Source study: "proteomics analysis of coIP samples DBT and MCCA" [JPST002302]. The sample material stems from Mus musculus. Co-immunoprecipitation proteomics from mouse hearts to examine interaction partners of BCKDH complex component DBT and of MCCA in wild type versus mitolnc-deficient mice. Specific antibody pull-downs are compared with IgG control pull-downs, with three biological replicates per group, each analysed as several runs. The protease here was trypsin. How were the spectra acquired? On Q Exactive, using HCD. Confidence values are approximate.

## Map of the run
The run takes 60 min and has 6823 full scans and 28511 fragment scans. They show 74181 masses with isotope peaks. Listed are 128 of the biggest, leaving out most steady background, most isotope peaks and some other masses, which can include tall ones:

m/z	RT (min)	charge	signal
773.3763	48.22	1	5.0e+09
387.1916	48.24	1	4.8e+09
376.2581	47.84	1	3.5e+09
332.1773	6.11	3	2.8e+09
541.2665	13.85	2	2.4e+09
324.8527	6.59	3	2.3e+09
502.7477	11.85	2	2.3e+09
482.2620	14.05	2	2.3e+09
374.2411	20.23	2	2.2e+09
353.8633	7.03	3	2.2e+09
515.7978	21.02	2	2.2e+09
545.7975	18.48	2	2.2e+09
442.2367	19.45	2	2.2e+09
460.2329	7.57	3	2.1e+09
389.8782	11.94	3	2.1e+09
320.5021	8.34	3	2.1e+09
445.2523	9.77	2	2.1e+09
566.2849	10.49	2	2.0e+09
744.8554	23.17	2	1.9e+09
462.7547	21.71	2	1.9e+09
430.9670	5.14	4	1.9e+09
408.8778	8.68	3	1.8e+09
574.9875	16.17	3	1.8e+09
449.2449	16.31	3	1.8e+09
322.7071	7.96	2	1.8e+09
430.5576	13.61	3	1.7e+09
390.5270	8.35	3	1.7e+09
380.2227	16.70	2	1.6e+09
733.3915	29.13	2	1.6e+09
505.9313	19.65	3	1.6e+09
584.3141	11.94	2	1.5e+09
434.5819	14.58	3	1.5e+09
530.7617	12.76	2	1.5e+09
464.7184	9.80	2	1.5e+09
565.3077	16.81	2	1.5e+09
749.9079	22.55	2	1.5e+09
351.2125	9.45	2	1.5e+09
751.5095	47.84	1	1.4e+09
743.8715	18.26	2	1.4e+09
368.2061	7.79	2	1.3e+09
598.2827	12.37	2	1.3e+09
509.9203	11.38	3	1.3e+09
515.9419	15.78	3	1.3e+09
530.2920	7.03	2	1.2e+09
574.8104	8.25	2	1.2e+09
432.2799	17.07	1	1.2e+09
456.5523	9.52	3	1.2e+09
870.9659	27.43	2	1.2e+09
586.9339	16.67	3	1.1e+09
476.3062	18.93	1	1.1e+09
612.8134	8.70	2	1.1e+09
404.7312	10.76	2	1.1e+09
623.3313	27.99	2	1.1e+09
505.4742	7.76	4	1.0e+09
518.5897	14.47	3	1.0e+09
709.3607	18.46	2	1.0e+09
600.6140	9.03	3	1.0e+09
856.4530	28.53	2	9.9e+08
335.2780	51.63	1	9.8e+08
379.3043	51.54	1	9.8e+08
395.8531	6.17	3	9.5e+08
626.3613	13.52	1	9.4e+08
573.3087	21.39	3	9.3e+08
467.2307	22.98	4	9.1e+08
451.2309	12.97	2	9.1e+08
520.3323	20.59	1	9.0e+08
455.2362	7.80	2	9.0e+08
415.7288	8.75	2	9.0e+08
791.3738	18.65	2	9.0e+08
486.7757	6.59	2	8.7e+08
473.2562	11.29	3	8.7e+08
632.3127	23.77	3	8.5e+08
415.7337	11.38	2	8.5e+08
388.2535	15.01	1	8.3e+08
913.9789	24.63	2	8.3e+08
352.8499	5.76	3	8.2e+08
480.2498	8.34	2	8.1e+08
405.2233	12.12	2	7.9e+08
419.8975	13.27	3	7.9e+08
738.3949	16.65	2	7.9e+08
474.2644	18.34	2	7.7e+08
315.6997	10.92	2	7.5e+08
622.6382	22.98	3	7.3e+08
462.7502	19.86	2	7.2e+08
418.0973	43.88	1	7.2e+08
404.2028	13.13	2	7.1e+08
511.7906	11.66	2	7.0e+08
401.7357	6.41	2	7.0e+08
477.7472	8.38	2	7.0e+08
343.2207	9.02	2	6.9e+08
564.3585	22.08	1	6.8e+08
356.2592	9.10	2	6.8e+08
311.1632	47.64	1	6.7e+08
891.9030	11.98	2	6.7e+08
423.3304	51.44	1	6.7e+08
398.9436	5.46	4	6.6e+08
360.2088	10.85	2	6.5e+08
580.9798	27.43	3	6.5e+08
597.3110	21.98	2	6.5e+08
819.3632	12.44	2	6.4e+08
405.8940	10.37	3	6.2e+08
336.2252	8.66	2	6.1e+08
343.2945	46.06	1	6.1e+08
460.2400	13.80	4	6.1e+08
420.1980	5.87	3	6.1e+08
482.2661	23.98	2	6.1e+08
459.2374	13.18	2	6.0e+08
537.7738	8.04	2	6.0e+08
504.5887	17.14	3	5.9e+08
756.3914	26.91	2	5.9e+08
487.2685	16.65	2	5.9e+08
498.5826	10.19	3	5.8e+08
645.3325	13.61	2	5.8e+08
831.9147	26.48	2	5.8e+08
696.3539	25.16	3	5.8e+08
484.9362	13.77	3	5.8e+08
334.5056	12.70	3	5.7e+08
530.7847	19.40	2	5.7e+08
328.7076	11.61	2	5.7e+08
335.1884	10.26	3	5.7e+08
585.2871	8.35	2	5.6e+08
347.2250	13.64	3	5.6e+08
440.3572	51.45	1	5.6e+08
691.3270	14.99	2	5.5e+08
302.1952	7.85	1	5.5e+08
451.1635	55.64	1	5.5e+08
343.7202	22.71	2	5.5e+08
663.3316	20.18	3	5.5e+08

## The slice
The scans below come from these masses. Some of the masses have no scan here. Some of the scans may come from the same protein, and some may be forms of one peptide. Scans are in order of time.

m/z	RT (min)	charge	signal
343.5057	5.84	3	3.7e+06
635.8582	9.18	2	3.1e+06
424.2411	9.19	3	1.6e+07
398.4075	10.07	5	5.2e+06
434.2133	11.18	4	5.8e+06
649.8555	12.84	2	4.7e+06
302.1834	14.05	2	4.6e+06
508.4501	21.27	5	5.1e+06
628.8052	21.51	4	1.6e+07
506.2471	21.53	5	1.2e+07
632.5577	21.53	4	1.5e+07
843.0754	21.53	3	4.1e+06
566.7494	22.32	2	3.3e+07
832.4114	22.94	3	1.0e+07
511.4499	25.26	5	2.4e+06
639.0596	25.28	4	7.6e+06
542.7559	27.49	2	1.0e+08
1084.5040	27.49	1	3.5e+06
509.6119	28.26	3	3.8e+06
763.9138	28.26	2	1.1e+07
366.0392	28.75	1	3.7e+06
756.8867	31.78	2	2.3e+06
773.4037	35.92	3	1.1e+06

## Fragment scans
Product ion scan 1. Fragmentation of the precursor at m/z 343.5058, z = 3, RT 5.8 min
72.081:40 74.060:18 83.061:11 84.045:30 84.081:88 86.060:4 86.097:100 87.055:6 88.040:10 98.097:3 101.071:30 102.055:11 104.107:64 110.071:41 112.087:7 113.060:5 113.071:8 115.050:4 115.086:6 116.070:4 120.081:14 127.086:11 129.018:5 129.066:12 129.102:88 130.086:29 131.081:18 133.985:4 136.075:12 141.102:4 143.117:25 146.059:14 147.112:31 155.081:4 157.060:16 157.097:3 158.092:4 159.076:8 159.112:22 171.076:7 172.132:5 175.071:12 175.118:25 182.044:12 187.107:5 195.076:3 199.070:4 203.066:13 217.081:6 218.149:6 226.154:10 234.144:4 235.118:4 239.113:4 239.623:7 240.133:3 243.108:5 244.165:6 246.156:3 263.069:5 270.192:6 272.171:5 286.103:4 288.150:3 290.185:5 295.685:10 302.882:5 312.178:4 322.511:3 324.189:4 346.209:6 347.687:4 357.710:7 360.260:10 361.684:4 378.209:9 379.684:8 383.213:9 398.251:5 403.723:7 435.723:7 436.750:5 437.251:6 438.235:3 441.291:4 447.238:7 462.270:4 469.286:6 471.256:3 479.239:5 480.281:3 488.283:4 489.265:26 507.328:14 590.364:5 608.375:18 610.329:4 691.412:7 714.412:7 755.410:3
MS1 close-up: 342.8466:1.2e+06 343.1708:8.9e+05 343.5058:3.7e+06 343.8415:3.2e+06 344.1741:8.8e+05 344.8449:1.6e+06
Matched peaks: y1 +K = 147.112, y1^2 = 74.060, y2 +A = 218.149, y3 +K[Methyl] = 360.260, y4 +F = 507.328, y5 +T = 608.375, y6 +M[Oxidation] = 755.410, y6^2 = 378.209, y7^2 +D = 435.723, y8^2 +S = 479.239, b2 +AS = 159.076, y1-H2O = 129.102, y1-NH3 = 130.086, y5-H2O = 590.364, y5-H2O^2 = 295.685, y6-CH4SO = 691.412, y6-CH4SO^2 = 346.209, y7-CH4SO^2 = 403.723, y8-CH4SO^2 = 447.238, a2 = 131.081, imm K-NH3 = 84.081, imm D = 88.040, imm F = 120.081
Proposed sequence: ASDM[Oxidation]TFK[Methyl]AK
Probability: 90%
Source protein: Myosin-6 (Myh6, Q02566)

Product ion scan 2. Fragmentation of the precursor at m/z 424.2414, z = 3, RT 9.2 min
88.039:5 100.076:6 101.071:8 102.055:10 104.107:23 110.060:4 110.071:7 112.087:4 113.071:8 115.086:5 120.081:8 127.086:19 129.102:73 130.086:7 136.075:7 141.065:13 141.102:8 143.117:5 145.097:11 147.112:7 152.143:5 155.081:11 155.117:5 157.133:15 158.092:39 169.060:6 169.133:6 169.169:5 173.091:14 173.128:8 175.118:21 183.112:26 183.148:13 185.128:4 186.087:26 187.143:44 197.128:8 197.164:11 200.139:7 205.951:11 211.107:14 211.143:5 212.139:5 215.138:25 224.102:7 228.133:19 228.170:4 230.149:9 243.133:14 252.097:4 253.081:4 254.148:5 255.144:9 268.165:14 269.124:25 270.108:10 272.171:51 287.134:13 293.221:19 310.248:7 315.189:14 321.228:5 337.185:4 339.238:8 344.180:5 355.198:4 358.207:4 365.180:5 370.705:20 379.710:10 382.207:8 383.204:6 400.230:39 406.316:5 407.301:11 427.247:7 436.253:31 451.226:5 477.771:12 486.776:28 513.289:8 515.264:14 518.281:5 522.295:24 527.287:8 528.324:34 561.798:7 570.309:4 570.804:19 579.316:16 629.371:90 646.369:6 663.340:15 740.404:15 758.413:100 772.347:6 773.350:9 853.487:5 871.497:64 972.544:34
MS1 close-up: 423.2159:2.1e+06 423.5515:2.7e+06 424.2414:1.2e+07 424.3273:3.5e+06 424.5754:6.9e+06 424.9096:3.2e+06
Matched peaks: y1 +R = 175.118, y2 +P = 272.171, y3 +Q = 400.230, y4 +K = 528.324, y5 +T = 629.371, y5^2 = 315.189, y6 +E = 758.413, y6^2 = 379.710, y8 +TL = 972.544, y8^2 = 486.776, y9^2 +A = 522.295, y10^2 +N = 579.316, b2 +IN = 228.133, y1-NH3 = 158.092, y2-NH3 = 255.144, y3-NH3 = 383.204, y6-H2O = 740.404, y6-H2O^2 = 370.705, y8-H2O^2 = 477.771, y9-H2O^2 = 513.289, y10-H2O^2 = 570.309, y10-NH3^2 = 570.804, b2-NH3 = 211.107, b4-H2O = 382.207, a2 = 200.139, AT-CO internal = 145.097, AT-H2O internal = 155.081, AT internal = 173.091, NA internal = 186.087, TL-CO internal = 187.143, TL-H2O internal = 197.128, TK-H2O internal = 212.139, TL internal = 215.138, TK internal = 230.149, LE internal = 243.133, NAT-H2O internal = 269.124, NAT internal = 287.134, TLE internal = 344.180, TKQ internal = 358.207, imm Q = 101.071, imm E = 102.055, imm R-NH3 = 112.087
Proposed sequence: INATLETKQPR
Probability: 99%
Source protein: Myosin-6 (Myh6, Q02566) (or a close relative)

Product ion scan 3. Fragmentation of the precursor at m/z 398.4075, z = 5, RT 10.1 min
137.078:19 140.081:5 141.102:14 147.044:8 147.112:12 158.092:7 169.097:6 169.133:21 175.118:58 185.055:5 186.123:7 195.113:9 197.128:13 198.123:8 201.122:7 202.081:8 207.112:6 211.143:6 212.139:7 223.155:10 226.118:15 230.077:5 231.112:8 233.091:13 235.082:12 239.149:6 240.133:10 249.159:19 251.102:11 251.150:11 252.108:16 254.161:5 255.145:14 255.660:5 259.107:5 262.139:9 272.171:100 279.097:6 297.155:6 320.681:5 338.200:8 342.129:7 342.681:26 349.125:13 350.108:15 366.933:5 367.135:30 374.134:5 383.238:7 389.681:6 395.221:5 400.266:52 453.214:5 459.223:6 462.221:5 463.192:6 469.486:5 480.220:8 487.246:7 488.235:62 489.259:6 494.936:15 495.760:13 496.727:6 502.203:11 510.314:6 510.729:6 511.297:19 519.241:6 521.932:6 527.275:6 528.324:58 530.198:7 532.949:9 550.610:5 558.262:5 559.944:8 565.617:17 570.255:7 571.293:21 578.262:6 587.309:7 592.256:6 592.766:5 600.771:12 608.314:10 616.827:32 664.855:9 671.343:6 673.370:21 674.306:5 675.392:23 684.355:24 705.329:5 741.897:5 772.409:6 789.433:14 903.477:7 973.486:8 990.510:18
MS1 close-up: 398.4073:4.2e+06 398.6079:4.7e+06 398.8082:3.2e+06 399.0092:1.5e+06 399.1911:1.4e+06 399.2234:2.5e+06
Matched peaks: y1 +R = 175.118, y2 +P = 272.171, y3 +K = 400.266, y4 +Q = 528.324, y5 +F = 675.392, y5^2 = 338.200, y6 +N = 789.433, y6^2 = 395.221, y7 +N = 903.477, y8 +S = 990.510, y8^2 = 495.760, y10^2 +GK[Carbamidomethyl] = 616.827, y11^2 +L = 673.370, y12^2 +H = 741.897, y12^3 = 494.936, y13^3 +N = 532.949, y14^3 +D = 571.293, y1-NH3 = 158.092, y2-H2O = 254.161, y2-NH3 = 255.145, y3-NH3 = 383.238, y4-H2O = 510.314, y4-NH3 = 511.297, y6-NH3 = 772.409, y8-NH3 = 973.486, y8-NH3^2 = 487.246, y10-NH3^2 = 608.314, y11-NH3^2 = 664.855, a2 = 249.159, SN internal = 202.081, HL-CO internal = 223.155, DN internal = 230.077, YD-CO internal = 251.102, HL internal = 251.150, NH internal = 252.108, YD internal = 279.097, DNH internal = 367.135, SNNF internal = 463.192, DNHL internal = 480.220, YDNH internal = 530.198
Proposed sequence: LYDNHLGK[Carbamidomethyl]SNNFQKPR
Probability: 75%
Alternatives: something unlisted, 25%
Source protein: Myosin-6 (Myh6, Q02566) (or a close relative), if the peptide is right

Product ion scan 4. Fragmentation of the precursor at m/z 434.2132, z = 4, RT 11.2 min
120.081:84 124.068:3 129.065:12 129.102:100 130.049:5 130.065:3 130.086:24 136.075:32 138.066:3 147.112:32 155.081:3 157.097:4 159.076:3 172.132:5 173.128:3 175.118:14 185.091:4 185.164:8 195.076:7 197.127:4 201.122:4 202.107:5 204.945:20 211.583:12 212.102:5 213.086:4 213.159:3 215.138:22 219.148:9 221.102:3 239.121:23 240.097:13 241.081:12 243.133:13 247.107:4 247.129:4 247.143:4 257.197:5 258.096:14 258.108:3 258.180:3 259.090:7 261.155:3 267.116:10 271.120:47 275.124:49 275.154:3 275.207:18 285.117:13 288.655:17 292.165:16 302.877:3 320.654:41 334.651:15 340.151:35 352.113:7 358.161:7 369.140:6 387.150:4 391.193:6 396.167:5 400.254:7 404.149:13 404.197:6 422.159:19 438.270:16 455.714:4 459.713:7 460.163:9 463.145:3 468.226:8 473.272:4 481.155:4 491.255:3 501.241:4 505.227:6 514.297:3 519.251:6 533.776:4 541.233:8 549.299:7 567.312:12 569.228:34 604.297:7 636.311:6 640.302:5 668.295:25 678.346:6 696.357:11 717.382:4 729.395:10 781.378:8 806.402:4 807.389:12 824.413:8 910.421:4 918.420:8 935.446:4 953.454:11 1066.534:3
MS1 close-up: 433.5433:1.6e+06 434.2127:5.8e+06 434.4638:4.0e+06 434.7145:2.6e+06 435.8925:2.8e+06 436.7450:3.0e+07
Matched peaks: y1 +K = 147.112, y2 +K = 275.207, y3 +Y = 438.270, y4 +E = 567.312, y5 +E = 696.357, y6 +Q = 824.413, y7 +E = 953.454, y8 +L = 1066.534, y8^2 = 533.776, b2 +HH = 275.124, b2^2 = 138.066, b3 +M[Oxidation] = 422.159, b3^2 = 211.583, b4 +F = 569.228, b4^2 = 285.117, b5 +V = 668.295, b5^2 = 334.651, b6 +L = 781.378, b6^2 = 391.193, b7 +E = 910.421, b7^2 = 455.714, y1-H2O = 129.102, y1-NH3 = 130.086, y2-H2O = 257.197, y2-NH3 = 258.180, y4-H2O = 549.299, y4-H2O^2 = 275.154, y5-H2O = 678.346, y6-H2O = 806.402, y6-NH3 = 807.389, y6-NH3^2 = 404.197, y7-H2O = 935.446, y7-H2O^2 = 468.226, b3-CH4SO = 358.161, b3-H2O = 404.149, b4-CH4SO = 505.227, b5-CH4SO = 604.297, b6-CH4SO = 717.382, a2 = 247.129, a4 = 541.233, a5 = 640.302, VL-CO internal = 185.164, VL internal = 213.159, LE-CO internal = 215.138, FV-CO internal = 219.148, EQ-H2O internal = 240.097, EE-H2O internal = 241.081, LE internal = 243.133, FV internal = 247.143, EQ internal = 258.108, EE internal = 259.090, YK internal = 292.165, EQE-H2O internal = 369.140, EQE internal = 387.150, imm F = 120.081, imm Y = 136.075
Proposed sequence: HHM[Oxidation]FVLEQEEYKK
Probability: 99%
Source protein: Myosin-6 (Myh6, Q02566) (or a close relative)

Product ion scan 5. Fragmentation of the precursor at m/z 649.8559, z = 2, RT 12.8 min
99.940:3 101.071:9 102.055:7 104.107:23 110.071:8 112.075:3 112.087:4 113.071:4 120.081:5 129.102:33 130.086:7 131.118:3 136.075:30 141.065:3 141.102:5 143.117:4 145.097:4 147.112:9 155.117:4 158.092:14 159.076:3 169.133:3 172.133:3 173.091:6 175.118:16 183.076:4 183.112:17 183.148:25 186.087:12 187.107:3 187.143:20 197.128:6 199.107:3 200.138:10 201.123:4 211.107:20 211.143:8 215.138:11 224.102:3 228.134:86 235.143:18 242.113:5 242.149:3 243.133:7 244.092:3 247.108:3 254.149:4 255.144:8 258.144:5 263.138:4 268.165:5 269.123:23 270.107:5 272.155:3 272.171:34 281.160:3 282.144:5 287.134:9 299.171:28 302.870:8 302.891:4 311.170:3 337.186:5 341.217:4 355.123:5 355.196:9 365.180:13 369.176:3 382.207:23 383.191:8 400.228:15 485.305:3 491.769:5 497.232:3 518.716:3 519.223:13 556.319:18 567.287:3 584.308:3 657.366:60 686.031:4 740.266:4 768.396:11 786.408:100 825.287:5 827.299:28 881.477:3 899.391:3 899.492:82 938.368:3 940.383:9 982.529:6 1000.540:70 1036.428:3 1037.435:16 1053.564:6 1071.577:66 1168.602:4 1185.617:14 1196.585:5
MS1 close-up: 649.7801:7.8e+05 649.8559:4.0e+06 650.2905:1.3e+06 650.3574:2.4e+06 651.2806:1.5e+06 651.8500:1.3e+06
Compared with scan 2, the neutral mass is about 27.99 Da heavier. The peaks in common include that scan's b2, y1, y2 and y3. Moved by the same mass: that scan's y4 to 556.319, y5 to 657.366, y6 to 786.408, y8 to 1000.540.
Matched peaks: y1 +R = 175.118, y2 +P = 272.171, y3 +Q = 400.228, y4 +K[Formyl] = 556.319, y5 +T = 657.366, y6 +E = 786.408, y8 +TL = 1000.540, y9 +A = 1071.577, y10 +N = 1185.617, b2 +IN = 228.134, b3 +A = 299.171, y1-NH3 = 158.092, y2-NH3 = 255.144, y6-H2O = 768.396, y8-H2O = 982.529, y8-H2O^2 = 491.769, y9-H2O = 1053.564, y10-NH3 = 1168.602, y10-H2O^2 = 584.308, b2-NH3 = 211.107, b3-H2O = 281.160, b3-NH3 = 282.144, b4-H2O = 382.207, b4-NH3 = 383.191, b8-H2O = 881.477, a2 = 200.138, AT-CO internal = 145.097, AT internal = 173.091, NA internal = 186.087, TL-CO internal = 187.143, TL-H2O internal = 197.128, TL internal = 215.138, LE internal = 243.133, TK[Formyl] internal = 258.144, NAT-H2O internal = 269.123, NAT internal = 287.134, imm Q = 101.071, imm E = 102.055, imm R-NH3 = 112.087
Proposed sequence: INATLETK[Formyl]QPR
Probability: 90%
Source protein: Myosin-6 (Myh6, Q02566) (or a close relative)

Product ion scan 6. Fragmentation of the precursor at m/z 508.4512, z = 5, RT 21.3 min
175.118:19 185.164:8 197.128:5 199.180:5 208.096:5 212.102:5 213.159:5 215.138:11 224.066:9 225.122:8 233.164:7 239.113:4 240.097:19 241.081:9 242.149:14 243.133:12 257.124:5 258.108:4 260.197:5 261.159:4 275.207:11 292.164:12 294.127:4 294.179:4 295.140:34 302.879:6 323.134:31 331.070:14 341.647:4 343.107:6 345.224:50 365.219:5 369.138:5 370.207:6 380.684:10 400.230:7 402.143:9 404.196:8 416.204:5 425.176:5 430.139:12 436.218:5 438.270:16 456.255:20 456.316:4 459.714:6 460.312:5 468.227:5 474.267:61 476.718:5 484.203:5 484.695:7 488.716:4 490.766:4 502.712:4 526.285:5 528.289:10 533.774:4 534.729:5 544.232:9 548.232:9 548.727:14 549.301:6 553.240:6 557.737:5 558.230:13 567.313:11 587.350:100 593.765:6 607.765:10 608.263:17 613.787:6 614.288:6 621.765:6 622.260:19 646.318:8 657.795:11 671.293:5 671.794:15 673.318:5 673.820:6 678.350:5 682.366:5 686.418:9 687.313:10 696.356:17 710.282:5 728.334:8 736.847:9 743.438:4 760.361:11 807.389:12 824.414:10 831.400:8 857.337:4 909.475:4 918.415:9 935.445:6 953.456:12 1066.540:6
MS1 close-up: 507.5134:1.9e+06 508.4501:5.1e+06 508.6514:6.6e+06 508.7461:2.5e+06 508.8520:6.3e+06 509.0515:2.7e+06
Matched peaks: no assignments
Proposed sequence: no peptide assigned

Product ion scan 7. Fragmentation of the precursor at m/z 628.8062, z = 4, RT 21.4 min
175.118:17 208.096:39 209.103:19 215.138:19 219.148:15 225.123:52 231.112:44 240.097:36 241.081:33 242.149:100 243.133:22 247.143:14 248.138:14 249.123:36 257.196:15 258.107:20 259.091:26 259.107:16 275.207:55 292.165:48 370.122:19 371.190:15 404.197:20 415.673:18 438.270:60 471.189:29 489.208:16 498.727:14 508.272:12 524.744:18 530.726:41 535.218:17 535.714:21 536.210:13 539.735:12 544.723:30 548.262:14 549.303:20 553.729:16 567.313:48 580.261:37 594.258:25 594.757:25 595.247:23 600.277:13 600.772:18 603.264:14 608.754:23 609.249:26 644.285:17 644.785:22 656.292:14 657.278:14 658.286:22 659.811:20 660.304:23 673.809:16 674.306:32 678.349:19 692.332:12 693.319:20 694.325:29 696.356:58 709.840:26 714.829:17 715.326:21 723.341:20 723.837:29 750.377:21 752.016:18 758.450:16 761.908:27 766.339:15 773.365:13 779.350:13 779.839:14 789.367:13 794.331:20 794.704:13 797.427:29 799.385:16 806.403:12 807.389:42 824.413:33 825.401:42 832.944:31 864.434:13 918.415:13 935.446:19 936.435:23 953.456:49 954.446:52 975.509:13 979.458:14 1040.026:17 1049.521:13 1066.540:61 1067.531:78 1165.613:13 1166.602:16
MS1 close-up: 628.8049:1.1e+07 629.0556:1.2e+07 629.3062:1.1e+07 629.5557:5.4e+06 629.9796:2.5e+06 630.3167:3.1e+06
Matched peaks: y2 +KK = 275.207, y3 +Y = 438.270, y4 +E = 567.313, y5 +E = 696.356, y6 +Q = 824.413, y7 +E = 953.456, y8 +L = 1066.540, y9 +V = 1165.613, b2 +LQ = 242.149, b9^2 = 600.277, b10^2 +F = 673.809, b11^2 +V = 723.341, y2-H2O = 257.196, y4-H2O = 549.303, y5-H2O = 678.349, y6-H2O = 806.403, y6-NH3 = 807.389, y6-NH3^2 = 404.197, y7-H2O = 935.446, y7-NH3 = 936.435, y8-NH3 = 1049.521, b2-NH3 = 225.123, b11-NH3^2 = 714.829, LEQ internal = 371.190, b10^2 13C = 674.306, b11-NH3^2 13C = 715.326, b11^2 13C = 723.837
Proposed sequence: LQQFFNHHM[Oxidation]FVLEQEEYKK picked at isotope +1
Probability: 65%
Alternatives: LQQ[Deamidated]FFNHHM[Oxidation]FVLEQEEYKK, 20%; something unlisted, 15%
Source protein: Myosin-6 (Myh6, Q02566) (or a close relative), if the peptide is right

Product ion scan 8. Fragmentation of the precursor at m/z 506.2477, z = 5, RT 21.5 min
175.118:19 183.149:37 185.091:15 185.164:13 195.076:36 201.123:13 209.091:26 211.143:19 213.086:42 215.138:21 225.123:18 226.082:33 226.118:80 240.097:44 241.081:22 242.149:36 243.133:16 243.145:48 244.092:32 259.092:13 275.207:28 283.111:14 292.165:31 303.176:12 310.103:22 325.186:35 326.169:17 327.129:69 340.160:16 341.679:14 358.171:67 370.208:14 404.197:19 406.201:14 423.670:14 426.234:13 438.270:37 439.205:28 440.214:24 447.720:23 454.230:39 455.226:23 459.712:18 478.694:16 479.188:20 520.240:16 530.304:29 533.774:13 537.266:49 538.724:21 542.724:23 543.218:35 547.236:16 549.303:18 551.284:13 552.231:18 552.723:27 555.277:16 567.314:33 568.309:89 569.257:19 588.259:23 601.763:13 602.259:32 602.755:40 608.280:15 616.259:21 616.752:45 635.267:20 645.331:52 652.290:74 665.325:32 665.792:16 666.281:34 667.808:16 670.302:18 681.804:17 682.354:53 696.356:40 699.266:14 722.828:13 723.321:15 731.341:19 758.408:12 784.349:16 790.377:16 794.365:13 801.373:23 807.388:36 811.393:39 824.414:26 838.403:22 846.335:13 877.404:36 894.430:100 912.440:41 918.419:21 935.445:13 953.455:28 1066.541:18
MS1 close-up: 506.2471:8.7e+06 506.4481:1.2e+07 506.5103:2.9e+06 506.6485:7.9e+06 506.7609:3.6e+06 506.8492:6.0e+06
Matched peaks: y2 +KK = 275.207, y3 +Y = 438.270, y4 +E = 567.314, y5 +E = 696.356, y6 +Q = 824.414, y7 +E = 953.455, y8 +L = 1066.541, y8^2 = 533.774, b2 +LQ = 242.149, b3 +Q = 370.208, b10^2 = 681.804, b11^2 +V = 731.341, b18^3 = 794.365, y4-H2O = 549.303, y6-NH3 = 807.388, y6-NH3^2 = 404.197, y7-H2O = 935.445, y12-NH3^2 = 790.377, b2-NH3 = 225.123, b11-NH3^2 = 722.828
Proposed sequence: LQQFFNH[Oxidation]HM[Oxidation]FVLEQEEYKK
Probability: 35%
Alternatives: LQQFFNHH[Oxidation]M[Oxidation]FVLEQEEYKK, 35%; something unlisted, 30%
Too few site-determining ions to place the modification firmly.
Source protein: Myosin-6 (Myh6, Q02566) (or a close relative), if the peptide is right

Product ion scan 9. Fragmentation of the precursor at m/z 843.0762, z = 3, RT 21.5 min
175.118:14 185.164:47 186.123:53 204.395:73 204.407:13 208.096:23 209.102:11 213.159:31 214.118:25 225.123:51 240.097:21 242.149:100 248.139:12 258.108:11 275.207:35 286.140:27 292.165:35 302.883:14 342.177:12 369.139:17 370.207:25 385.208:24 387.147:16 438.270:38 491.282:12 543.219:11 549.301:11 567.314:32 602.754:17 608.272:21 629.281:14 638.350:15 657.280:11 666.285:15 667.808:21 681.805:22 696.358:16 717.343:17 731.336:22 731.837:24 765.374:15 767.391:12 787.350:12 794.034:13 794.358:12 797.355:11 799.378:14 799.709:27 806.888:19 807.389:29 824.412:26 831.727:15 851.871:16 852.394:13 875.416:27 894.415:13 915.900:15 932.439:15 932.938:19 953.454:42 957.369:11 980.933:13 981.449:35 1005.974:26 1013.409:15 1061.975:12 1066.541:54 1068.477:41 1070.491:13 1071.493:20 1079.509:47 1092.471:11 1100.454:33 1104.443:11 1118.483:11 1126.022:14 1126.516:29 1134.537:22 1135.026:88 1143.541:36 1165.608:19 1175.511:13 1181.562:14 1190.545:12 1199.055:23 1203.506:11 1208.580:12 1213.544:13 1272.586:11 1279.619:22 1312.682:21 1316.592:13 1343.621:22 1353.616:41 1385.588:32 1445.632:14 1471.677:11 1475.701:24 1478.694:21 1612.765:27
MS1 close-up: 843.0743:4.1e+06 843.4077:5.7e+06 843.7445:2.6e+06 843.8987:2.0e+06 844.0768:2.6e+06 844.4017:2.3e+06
Relative to scan 4, this peptide measures about 793.38 Da heavier. Recurring here: that scan's y2, y3, y4, y5, y6, y7 and y8. Moved by the same mass, divided by the ion's charge: that scan's b3^2 to 608.272 (b9^2 here), b4^2 to 681.805 (b10^2 here), b5^2 to 731.336 (b11^2 here), b7^2 to 852.394 (b13^2 here).
Matched peaks: y2 +KK = 275.207, y3 +Y = 438.270, y4 +E = 567.314, y5 +E = 696.358, y6 +Q = 824.412, y7 +E = 953.454, y8 +L = 1066.541, y9 +V = 1165.608, y10 +F = 1312.682, y11 +M[Dioxidation] = 1475.701, y12 +H = 1612.765, y12^2 = 806.888, y13^2 +H = 875.416, y14^2 +N = 932.439, y15^2 +F = 1005.974, y16^2 +F = 1079.509, y17^2 +Q = 1143.541, b2 +LQ = 242.149, b3 +Q = 370.207, b9^2 = 608.272, b10^2 +F = 681.805, b11^2 +V = 731.336, b13^2 +LE = 852.394, y4-H2O = 549.301, y6-NH3 = 807.389, y16-H2O^2 = 1070.491, y17-H2O^2 = 1134.537, y17-NH3^2 = 1135.026, y18-NH3^2 = 1199.055, b2-NH3 = 225.123, b17-NH3^2 = 1118.483, VL-CO internal = 185.164, VL internal = 213.159, EQ-H2O internal = 240.097, EQ internal = 258.108, YK internal = 292.165, b11^2 13C = 731.837, y14^2 13C = 932.938
Proposed sequence: LQQFFNHHM[Dioxidation]FVLEQEEYKK
Probability: 90%
Source protein: Myosin-6 (Myh6, Q02566) (or a close relative)

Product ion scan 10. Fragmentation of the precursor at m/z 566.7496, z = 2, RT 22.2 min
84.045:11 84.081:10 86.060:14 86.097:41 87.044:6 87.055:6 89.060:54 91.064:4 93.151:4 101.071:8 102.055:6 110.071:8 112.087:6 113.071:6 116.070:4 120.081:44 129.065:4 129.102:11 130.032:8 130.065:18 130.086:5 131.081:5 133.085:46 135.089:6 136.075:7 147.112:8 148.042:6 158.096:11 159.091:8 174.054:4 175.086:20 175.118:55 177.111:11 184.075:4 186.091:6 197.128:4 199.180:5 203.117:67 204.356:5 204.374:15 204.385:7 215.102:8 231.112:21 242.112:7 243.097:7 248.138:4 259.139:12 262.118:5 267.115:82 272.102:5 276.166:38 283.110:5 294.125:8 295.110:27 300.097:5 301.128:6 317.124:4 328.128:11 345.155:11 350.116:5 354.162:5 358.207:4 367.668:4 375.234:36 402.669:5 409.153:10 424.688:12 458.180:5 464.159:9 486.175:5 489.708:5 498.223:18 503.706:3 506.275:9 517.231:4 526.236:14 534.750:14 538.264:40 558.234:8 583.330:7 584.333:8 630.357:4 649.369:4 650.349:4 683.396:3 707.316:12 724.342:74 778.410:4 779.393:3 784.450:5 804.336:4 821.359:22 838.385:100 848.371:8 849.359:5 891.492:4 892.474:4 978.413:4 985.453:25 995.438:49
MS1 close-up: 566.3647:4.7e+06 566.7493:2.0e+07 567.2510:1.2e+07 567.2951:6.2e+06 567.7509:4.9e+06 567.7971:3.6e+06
Matched peaks: y1 +R = 175.118, y2 +T = 276.166, y3 +V = 375.234, y4 +M[Dioxidation] = 538.264, y5 +W = 724.342, y6 +N = 838.385, y7 +F = 985.453, b2 +M[Oxidation]F = 295.110, b3 +N = 409.153, y2-NH3 = 259.139, y3-NH3 = 358.207, y5-NH3 = 707.316, y5-NH3^2 = 354.162, y6-NH3 = 821.359, b2-CH4SO = 231.112, b3-CH4SO = 345.155, a2 = 267.115, precursor-CH4SO^2 = 534.750, precursor-NH3^2 = 558.234, FN internal = 262.118, NW internal = 301.128, WM[Dioxidation] internal = 350.116, NWM[Dioxidation] internal = 464.159, imm N = 87.055, imm R-NH3 = 112.087, imm F = 120.081, imm W = 159.091
Proposed sequence: M[Oxidation]FNWM[Dioxidation]VTR
Probability: 50%
Alternatives: M[Oxidation]FNW[Dioxidation]MVTR, 35%
Too few site-determining ions to place the modification firmly.
Source protein: Myosin-6 (Myh6, Q02566) (or a close relative)

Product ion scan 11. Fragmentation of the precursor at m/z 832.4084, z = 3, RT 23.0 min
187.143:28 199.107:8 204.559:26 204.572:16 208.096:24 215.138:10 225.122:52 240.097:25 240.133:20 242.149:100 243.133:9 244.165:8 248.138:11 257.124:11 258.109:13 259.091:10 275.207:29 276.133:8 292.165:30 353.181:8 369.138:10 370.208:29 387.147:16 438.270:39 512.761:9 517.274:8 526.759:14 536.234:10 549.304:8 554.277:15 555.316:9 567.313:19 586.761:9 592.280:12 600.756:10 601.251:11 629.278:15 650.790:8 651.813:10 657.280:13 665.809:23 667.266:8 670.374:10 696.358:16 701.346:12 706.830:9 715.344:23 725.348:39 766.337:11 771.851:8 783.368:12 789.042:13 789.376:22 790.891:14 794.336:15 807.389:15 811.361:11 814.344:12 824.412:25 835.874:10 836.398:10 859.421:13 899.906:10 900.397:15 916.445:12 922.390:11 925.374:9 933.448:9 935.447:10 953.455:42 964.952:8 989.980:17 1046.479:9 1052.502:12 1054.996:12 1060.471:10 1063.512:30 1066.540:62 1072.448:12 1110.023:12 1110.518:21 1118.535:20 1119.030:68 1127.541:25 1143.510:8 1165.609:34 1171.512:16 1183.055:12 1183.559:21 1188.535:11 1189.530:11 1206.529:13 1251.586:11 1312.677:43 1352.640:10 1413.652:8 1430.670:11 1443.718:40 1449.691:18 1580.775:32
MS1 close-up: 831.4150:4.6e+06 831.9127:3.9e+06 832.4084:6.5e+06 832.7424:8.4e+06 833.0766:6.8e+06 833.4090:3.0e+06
Compared with scan 9, this peptide measures about 32.00 Da lighter. The peaks in common include scan 9's y3, y4, y5, y6, y7, y8, y9 and y10. Shifted by that mass, divided by the ion's charge: scan 9's b9^2 to 592.280, b10^2 to 665.809, b11^2 to 715.344, b13^2 to 836.398, y11 to 1443.718.
Matched peaks: y2 +KK = 275.207, y3 +Y = 438.270, y4 +E = 567.313, y5 +E = 696.358, y6 +Q = 824.412, y7 +E = 953.455, y8 +L = 1066.540, y9 +V = 1165.609, y10 +F = 1312.677, y11 +M = 1443.718, y12 +H = 1580.775, y12^2 = 790.891, y13^2 +H = 859.421, y14^2 +N = 916.445, y15^2 +F = 989.980, y16^2 +F = 1063.512, y17^2 +Q = 1127.541, b2 +LQ = 242.149, b3 +Q = 370.208, b4 +F = 517.274, b8 = 1052.502, b8^2 = 526.759, b9^2 +M = 592.280, b10^2 +F = 665.809, b11^2 +V = 715.344, b13^2 +LE = 836.398, b15^2 +QE = 964.952, y4-H2O = 549.304, y6-NH3 = 807.389, y7-H2O = 935.447, y16-NH3^2 = 1054.996, y17-H2O^2 = 1118.535, y17-NH3^2 = 1119.030, y18-NH3^2 = 1183.055, b2-NH3 = 225.122, b3-NH3 = 353.181, b11-NH3^2 = 706.830, LE-CO internal = 215.138, EQ-H2O internal = 240.097, LE internal = 243.133, QF-CO internal = 248.138, QQ internal = 257.124, EQ internal = 258.109, EE internal = 259.091, QF internal = 276.133, YK internal = 292.165, EQE-H2O internal = 369.138, EQE internal = 387.147, FNHH internal = 536.234, y18-NH3^2 13C = 1183.559
Proposed sequence: LQQFFNHHMFVLEQEEYKK
Probability: 99%
Source protein: Myosin-6 (Myh6, Q02566) (or a close relative)

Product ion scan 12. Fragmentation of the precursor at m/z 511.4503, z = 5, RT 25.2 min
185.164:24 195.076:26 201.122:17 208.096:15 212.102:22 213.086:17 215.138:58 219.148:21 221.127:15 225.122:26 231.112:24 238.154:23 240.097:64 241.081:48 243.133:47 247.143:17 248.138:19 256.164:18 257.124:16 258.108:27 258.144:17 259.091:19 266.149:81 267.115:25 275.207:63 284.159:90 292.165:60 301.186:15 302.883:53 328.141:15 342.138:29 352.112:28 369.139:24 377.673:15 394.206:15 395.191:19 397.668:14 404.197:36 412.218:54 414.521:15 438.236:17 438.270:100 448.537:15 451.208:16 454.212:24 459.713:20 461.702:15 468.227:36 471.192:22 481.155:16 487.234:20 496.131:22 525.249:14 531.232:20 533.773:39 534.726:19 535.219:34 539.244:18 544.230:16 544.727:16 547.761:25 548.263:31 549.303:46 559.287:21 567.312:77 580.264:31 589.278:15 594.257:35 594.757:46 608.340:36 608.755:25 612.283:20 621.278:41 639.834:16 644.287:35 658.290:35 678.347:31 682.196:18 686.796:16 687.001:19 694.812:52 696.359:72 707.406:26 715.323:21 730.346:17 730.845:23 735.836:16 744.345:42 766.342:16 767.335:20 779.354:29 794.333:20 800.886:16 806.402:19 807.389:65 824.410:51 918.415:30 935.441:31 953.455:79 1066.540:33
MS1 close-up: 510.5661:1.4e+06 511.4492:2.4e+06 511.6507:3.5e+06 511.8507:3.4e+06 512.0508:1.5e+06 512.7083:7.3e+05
Relative to scan 11, this peptide measures about 58.01 Da heavier. Shared peaks include scan 11's y2, y3, y4, y5, y6, y7 and y8. Shifted by that mass, divided by the ion's charge: that scan's b9^2 to 621.278, b10^2 to 694.812, b11^2 to 744.345.
Matched peaks: y2 +KK = 275.207, y3 +Y = 438.270, y4 +E = 567.312, y5 +E = 696.359, y6 +Q = 824.410, y7 +E = 953.455, y8 +L = 1066.540, y8^2 = 533.773, b2 +[Acetyl]-LQ = 284.159, b3 +Q = 412.218, b4 +F = 559.287, b8^2 = 547.761, b9^2 +M[Oxidation] = 621.278, b9^3 = 414.521, b10^2 +F = 694.812, b11^2 +V = 744.345, b12^2 +L = 800.886, y4-H2O = 549.303, y5-H2O = 678.347, y6-H2O = 806.402, y6-NH3 = 807.389, y6-NH3^2 = 404.197, y7-H2O = 935.441, y7-H2O^2 = 468.227, b2-H2O = 266.149, b3-H2O = 394.206, b3-NH3 = 395.191, b8-NH3^2 = 539.244, b11-NH3^2 = 735.836, a2 = 256.164, LE-CO internal = 215.138, FV-CO internal = 219.148, LE-H2O internal = 225.122, EQ-H2O internal = 240.097, EE-H2O internal = 241.081, LE internal = 243.133, FV internal = 247.143, QQ internal = 257.124, EQ internal = 258.108, EE internal = 259.091, YK internal = 292.165, b8^2 13C = 548.263
Proposed sequence: [Acetyl]-LQQFFNHHM[Oxidation]FVLEQEEYKK
Probability: 85%
Alternatives: something unlisted, 15%
Source protein: Myosin-6 (Myh6, Q02566) (or a close relative)

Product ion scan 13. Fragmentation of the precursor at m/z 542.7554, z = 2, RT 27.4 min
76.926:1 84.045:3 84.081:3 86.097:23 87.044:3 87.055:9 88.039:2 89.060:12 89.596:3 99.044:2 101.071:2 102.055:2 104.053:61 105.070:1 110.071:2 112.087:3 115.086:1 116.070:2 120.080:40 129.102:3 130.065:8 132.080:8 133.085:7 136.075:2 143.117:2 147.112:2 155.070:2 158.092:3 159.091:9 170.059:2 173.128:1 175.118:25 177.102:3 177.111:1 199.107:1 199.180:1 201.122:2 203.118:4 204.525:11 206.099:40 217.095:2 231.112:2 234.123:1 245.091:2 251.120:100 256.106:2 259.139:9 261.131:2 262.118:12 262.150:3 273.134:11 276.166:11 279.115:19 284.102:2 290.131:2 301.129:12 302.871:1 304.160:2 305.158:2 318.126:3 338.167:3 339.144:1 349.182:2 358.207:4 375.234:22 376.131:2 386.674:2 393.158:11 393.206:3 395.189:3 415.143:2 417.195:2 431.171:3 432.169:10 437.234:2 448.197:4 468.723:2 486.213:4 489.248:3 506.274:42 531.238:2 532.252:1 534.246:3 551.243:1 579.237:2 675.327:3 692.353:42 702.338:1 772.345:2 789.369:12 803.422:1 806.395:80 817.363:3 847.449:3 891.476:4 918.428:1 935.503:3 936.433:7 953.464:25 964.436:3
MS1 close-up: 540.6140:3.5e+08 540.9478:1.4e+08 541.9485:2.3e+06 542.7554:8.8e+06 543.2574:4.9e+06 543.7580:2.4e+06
Matched peaks: y1 +R = 175.118, y2 +T = 276.166, y3 +V = 375.234, y4 +M = 506.274, y5 +W = 692.353, y6 +N = 806.395, y7 +F = 953.464, b2 +MF = 279.115, b3 +N = 393.158, b4 +W = 579.237, y1-NH3 = 158.092, y2-NH3 = 259.139, y3-NH3 = 358.207, y4-NH3 = 489.248, y5-NH3 = 675.327, y5-NH3^2 = 338.167, y6-NH3 = 789.369, y6-NH3^2 = 395.189, y7-NH3 = 936.433, y7-NH3^2 = 468.723, b3-NH3 = 376.131, a2 = 251.120, a4 = 551.243, precursor-NH3^2 = 534.246, VT-CO internal = 173.128, VT internal = 201.122, FN-CO internal = 234.123, FN internal = 262.118, NW-CO internal = 273.134, WM-CO internal = 290.131, NW internal = 301.129, WM internal = 318.126, WMV internal = 417.195, NWM internal = 432.169, FNW internal = 448.197, NWMV internal = 531.238, imm N = 87.055, imm M = 104.053, imm R-NH3 = 112.087, imm F = 120.080, imm W = 159.091
Proposed sequence: MFNWMVTR
Probability: 99%
Source protein: Myosin-6 (Myh6, Q02566) (or a close relative)

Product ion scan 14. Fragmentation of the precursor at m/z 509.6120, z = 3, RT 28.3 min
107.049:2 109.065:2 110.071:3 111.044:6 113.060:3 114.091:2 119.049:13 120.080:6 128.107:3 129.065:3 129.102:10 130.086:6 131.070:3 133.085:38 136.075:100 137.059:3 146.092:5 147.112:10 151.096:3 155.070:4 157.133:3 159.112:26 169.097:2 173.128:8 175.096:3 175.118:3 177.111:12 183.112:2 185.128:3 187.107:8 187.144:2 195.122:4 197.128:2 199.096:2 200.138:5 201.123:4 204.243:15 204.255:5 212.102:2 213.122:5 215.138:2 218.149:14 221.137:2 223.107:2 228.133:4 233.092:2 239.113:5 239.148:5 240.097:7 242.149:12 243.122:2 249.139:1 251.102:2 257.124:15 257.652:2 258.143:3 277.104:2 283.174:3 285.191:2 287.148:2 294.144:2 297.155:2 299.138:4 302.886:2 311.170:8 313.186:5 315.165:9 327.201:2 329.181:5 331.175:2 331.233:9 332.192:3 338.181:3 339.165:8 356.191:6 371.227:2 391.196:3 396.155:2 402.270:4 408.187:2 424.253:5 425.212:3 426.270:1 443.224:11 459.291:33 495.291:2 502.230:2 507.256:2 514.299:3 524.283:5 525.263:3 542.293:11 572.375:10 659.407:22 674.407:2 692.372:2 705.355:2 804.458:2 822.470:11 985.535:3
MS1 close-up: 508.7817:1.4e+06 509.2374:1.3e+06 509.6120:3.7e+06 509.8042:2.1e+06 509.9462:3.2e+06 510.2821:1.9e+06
Matched peaks: y1 +K = 147.112, y2 +A = 218.149, y3 +L = 331.233, y4 +A = 402.270, y5 +G = 459.291, y6 +I = 572.375, y7 +S = 659.407, y8 +Y = 822.470, y9 +Y = 985.535, b2 +SV = 187.107, b3 +Q = 315.165, b4 +Q = 443.224, b5 +V = 542.293, b6 +Y = 705.355, y1-H2O = 129.102, y1-NH3 = 130.086, y2-H2O = 200.138, y2-NH3 = 201.123, y8-H2O = 804.458, b2-H2O = 169.097, b3-H2O = 297.155, b4-H2O = 425.212, b5-H2O = 524.283, b5-NH3 = 525.263, a2 = 159.112, a5 = 514.299, GA internal = 129.065, AL-CO internal = 157.133, AL internal = 185.128, YS-CO internal = 223.107, VQ internal = 228.133, YS-H2O internal = 233.092, IGA internal = 242.149, YS internal = 251.102, QQ internal = 257.124, SIG internal = 258.143, GALA internal = 313.186, SIGA internal = 329.181, VQQ internal = 356.191, QVY internal = 391.196, imm Y = 136.075
Proposed sequence: SVQQVYYSIGALAK
Probability: 99%
Source protein: Myosin-6 (Myh6, Q02566)

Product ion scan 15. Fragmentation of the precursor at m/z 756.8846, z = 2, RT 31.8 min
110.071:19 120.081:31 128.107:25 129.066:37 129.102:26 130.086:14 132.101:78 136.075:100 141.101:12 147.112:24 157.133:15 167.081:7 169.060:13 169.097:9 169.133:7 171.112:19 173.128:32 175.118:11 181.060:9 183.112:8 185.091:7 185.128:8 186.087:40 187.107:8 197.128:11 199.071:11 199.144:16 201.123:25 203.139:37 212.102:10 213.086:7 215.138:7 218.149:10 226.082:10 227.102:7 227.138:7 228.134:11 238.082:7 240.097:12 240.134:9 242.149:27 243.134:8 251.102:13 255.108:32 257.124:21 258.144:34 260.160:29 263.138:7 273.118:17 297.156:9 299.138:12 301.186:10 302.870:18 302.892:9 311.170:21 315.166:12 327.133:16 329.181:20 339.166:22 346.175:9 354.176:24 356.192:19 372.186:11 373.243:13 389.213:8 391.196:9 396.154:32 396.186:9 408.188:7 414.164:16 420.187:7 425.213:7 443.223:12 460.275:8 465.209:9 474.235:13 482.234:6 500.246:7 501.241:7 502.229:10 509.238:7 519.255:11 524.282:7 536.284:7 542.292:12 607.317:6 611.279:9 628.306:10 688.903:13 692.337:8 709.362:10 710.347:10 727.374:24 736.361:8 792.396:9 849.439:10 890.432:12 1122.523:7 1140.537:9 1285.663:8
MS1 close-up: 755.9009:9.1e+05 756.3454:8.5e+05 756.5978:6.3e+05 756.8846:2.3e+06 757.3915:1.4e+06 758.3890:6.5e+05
Matched peaks: y1 +L = 132.101, y2 +A = 203.139, y3 +G = 260.160, y4 +I = 373.243, y5 +S = 460.275, b2 +GQ = 186.087, b3 +S = 273.118, b4 +V = 372.186, b5 +Q = 500.246, b6 +Q = 628.306, b7 +V = 727.374, b8 +Y = 890.432, b10 +YS = 1140.537, y2-H2O = 185.128, y3-H2O = 242.149, b2-NH3 = 169.060, b3-H2O = 255.108, b4-H2O = 354.176, b5-H2O = 482.234, b6-NH3 = 611.279, b7-H2O = 709.362, b7-NH3 = 710.347, b10-H2O = 1122.523, SIG-H2O internal = 240.134, SIG internal = 258.144, QSV-H2O internal = 297.156, QSV internal = 315.166, SIGA internal = 329.181, VQQ internal = 356.192, QVY internal = 391.196, YYS-H2O internal = 396.154, YYS internal = 414.164, QSVQ internal = 443.223, QQVY internal = 519.255, imm Y = 136.075
Proposed sequence: GQSVQQVYYSIGAL
Probability: 99%
Source protein: Myosin-6 (Myh6, Q02566)

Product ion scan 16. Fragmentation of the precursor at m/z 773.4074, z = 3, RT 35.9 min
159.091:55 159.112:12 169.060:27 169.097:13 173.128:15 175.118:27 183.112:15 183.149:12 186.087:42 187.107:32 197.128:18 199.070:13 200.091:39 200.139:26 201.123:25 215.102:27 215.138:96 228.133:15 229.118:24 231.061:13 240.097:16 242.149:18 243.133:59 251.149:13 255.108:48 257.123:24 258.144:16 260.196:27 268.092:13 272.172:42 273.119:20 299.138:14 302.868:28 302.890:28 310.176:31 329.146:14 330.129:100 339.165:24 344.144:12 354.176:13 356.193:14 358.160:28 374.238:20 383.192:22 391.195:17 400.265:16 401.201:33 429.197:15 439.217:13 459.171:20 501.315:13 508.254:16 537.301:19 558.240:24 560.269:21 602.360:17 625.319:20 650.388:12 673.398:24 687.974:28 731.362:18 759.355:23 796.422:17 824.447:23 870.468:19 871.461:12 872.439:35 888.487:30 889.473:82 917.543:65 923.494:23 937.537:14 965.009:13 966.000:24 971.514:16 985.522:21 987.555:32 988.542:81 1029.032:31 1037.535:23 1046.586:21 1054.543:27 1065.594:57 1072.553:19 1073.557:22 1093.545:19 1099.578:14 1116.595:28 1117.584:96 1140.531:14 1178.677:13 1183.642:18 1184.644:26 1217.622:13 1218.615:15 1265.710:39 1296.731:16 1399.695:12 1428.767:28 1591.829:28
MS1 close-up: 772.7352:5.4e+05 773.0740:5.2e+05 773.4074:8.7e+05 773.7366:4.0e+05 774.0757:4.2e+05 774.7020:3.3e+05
Compared with scan 15, the neutral mass is about 805.45 Da heavier. Shared peaks include scan 15's b2, b3 and b10. Moved by the same mass: that scan's y1 to 937.537 (y8 here), y3 to 1065.594 (y10 here), y4 to 1178.677 (y11 here), y5 to 1265.710 (y12 here).
Matched peaks: y3 +YEK = 439.217, y5 +SV = 625.319, y7 +AK = 824.447, y8 +L = 937.537, y10 +GA = 1065.594, y11 +I = 1178.677, y12 +S = 1265.710, y13 +Y = 1428.767, y14 +Y = 1591.829, y14^2 = 796.422, b2 +GQ = 186.087, b3 +S = 273.119, b10 = 1140.531, y2-H2O = 258.144, y17-H2O^2 = 965.009, b2-NH3 = 169.060, b3-H2O = 255.108, b4-H2O = 354.176
Proposed sequence: GQSVQQVYYSIGALAKSVYEK
Probability: 99%
Source protein: Myosin-6 (Myh6, Q02566)

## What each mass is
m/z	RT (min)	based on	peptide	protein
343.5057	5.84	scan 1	ASDM[Oxidation]TFK[Methyl]AK	Myh6
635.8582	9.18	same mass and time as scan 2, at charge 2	INATLETKQPR	Myh6 (or a close relative)
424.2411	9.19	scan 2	INATLETKQPR	Myh6 (or a close relative)
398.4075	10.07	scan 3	LYDNHLGK[Carbamidomethyl]SNNFQKPR (uncertain)	Myh6 (or a close relative), if the peptide is right
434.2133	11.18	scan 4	HHM[Oxidation]FVLEQEEYKK	Myh6 (or a close relative)
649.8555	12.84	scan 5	INATLETK[Formyl]QPR	Myh6 (or a close relative)
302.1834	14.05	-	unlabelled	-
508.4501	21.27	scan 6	unlabelled	-
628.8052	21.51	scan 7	LQQFFNHHM[Oxidation]FVLEQEEYKK picked at isotope +1 (uncertain)	Myh6 (or a close relative), if the peptide is right
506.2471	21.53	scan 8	LQQFFNH[Oxidation]HM[Oxidation]FVLEQEEYKK (only a guess)	Myh6 (or a close relative), if the peptide is right
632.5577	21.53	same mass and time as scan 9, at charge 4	LQQFFNHHM[Dioxidation]FVLEQEEYKK	Myh6 (or a close relative)
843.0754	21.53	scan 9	LQQFFNHHM[Dioxidation]FVLEQEEYKK	Myh6 (or a close relative)
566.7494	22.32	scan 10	M[Oxidation]FNWM[Dioxidation]VTR (site uncertain)	Myh6 (or a close relative)
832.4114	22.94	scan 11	LQQFFNHHMFVLEQEEYKK	Myh6 (or a close relative)
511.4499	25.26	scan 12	[Acetyl]-LQQFFNHHM[Oxidation]FVLEQEEYKK	Myh6 (or a close relative)
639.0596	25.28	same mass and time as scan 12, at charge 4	[Acetyl]-LQQFFNHHM[Oxidation]FVLEQEEYKK	Myh6 (or a close relative)
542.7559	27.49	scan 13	MFNWMVTR	Myh6 (or a close relative)
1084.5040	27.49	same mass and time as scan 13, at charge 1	MFNWMVTR	Myh6 (or a close relative)
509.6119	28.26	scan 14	SVQQVYYSIGALAK	Myh6
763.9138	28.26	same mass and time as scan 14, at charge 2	SVQQVYYSIGALAK	Myh6
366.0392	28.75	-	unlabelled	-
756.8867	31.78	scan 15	GQSVQQVYYSIGAL	Myh6
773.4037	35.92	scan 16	GQSVQQVYYSIGALAKSVYEK	Myh6

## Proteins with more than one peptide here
- Scans 1, 2, 4, 5, 9, 10, 11, 12, 13, 14, 15 and 16: 8 peptides of Myosin-6 (Myh6, Q02566). These scans cover residues 415-454, 486-504 and 544-552 of its 1938 residues. 4 of the peptides could also come from a close relative. Scans 3, 7 and 8 may belong here too.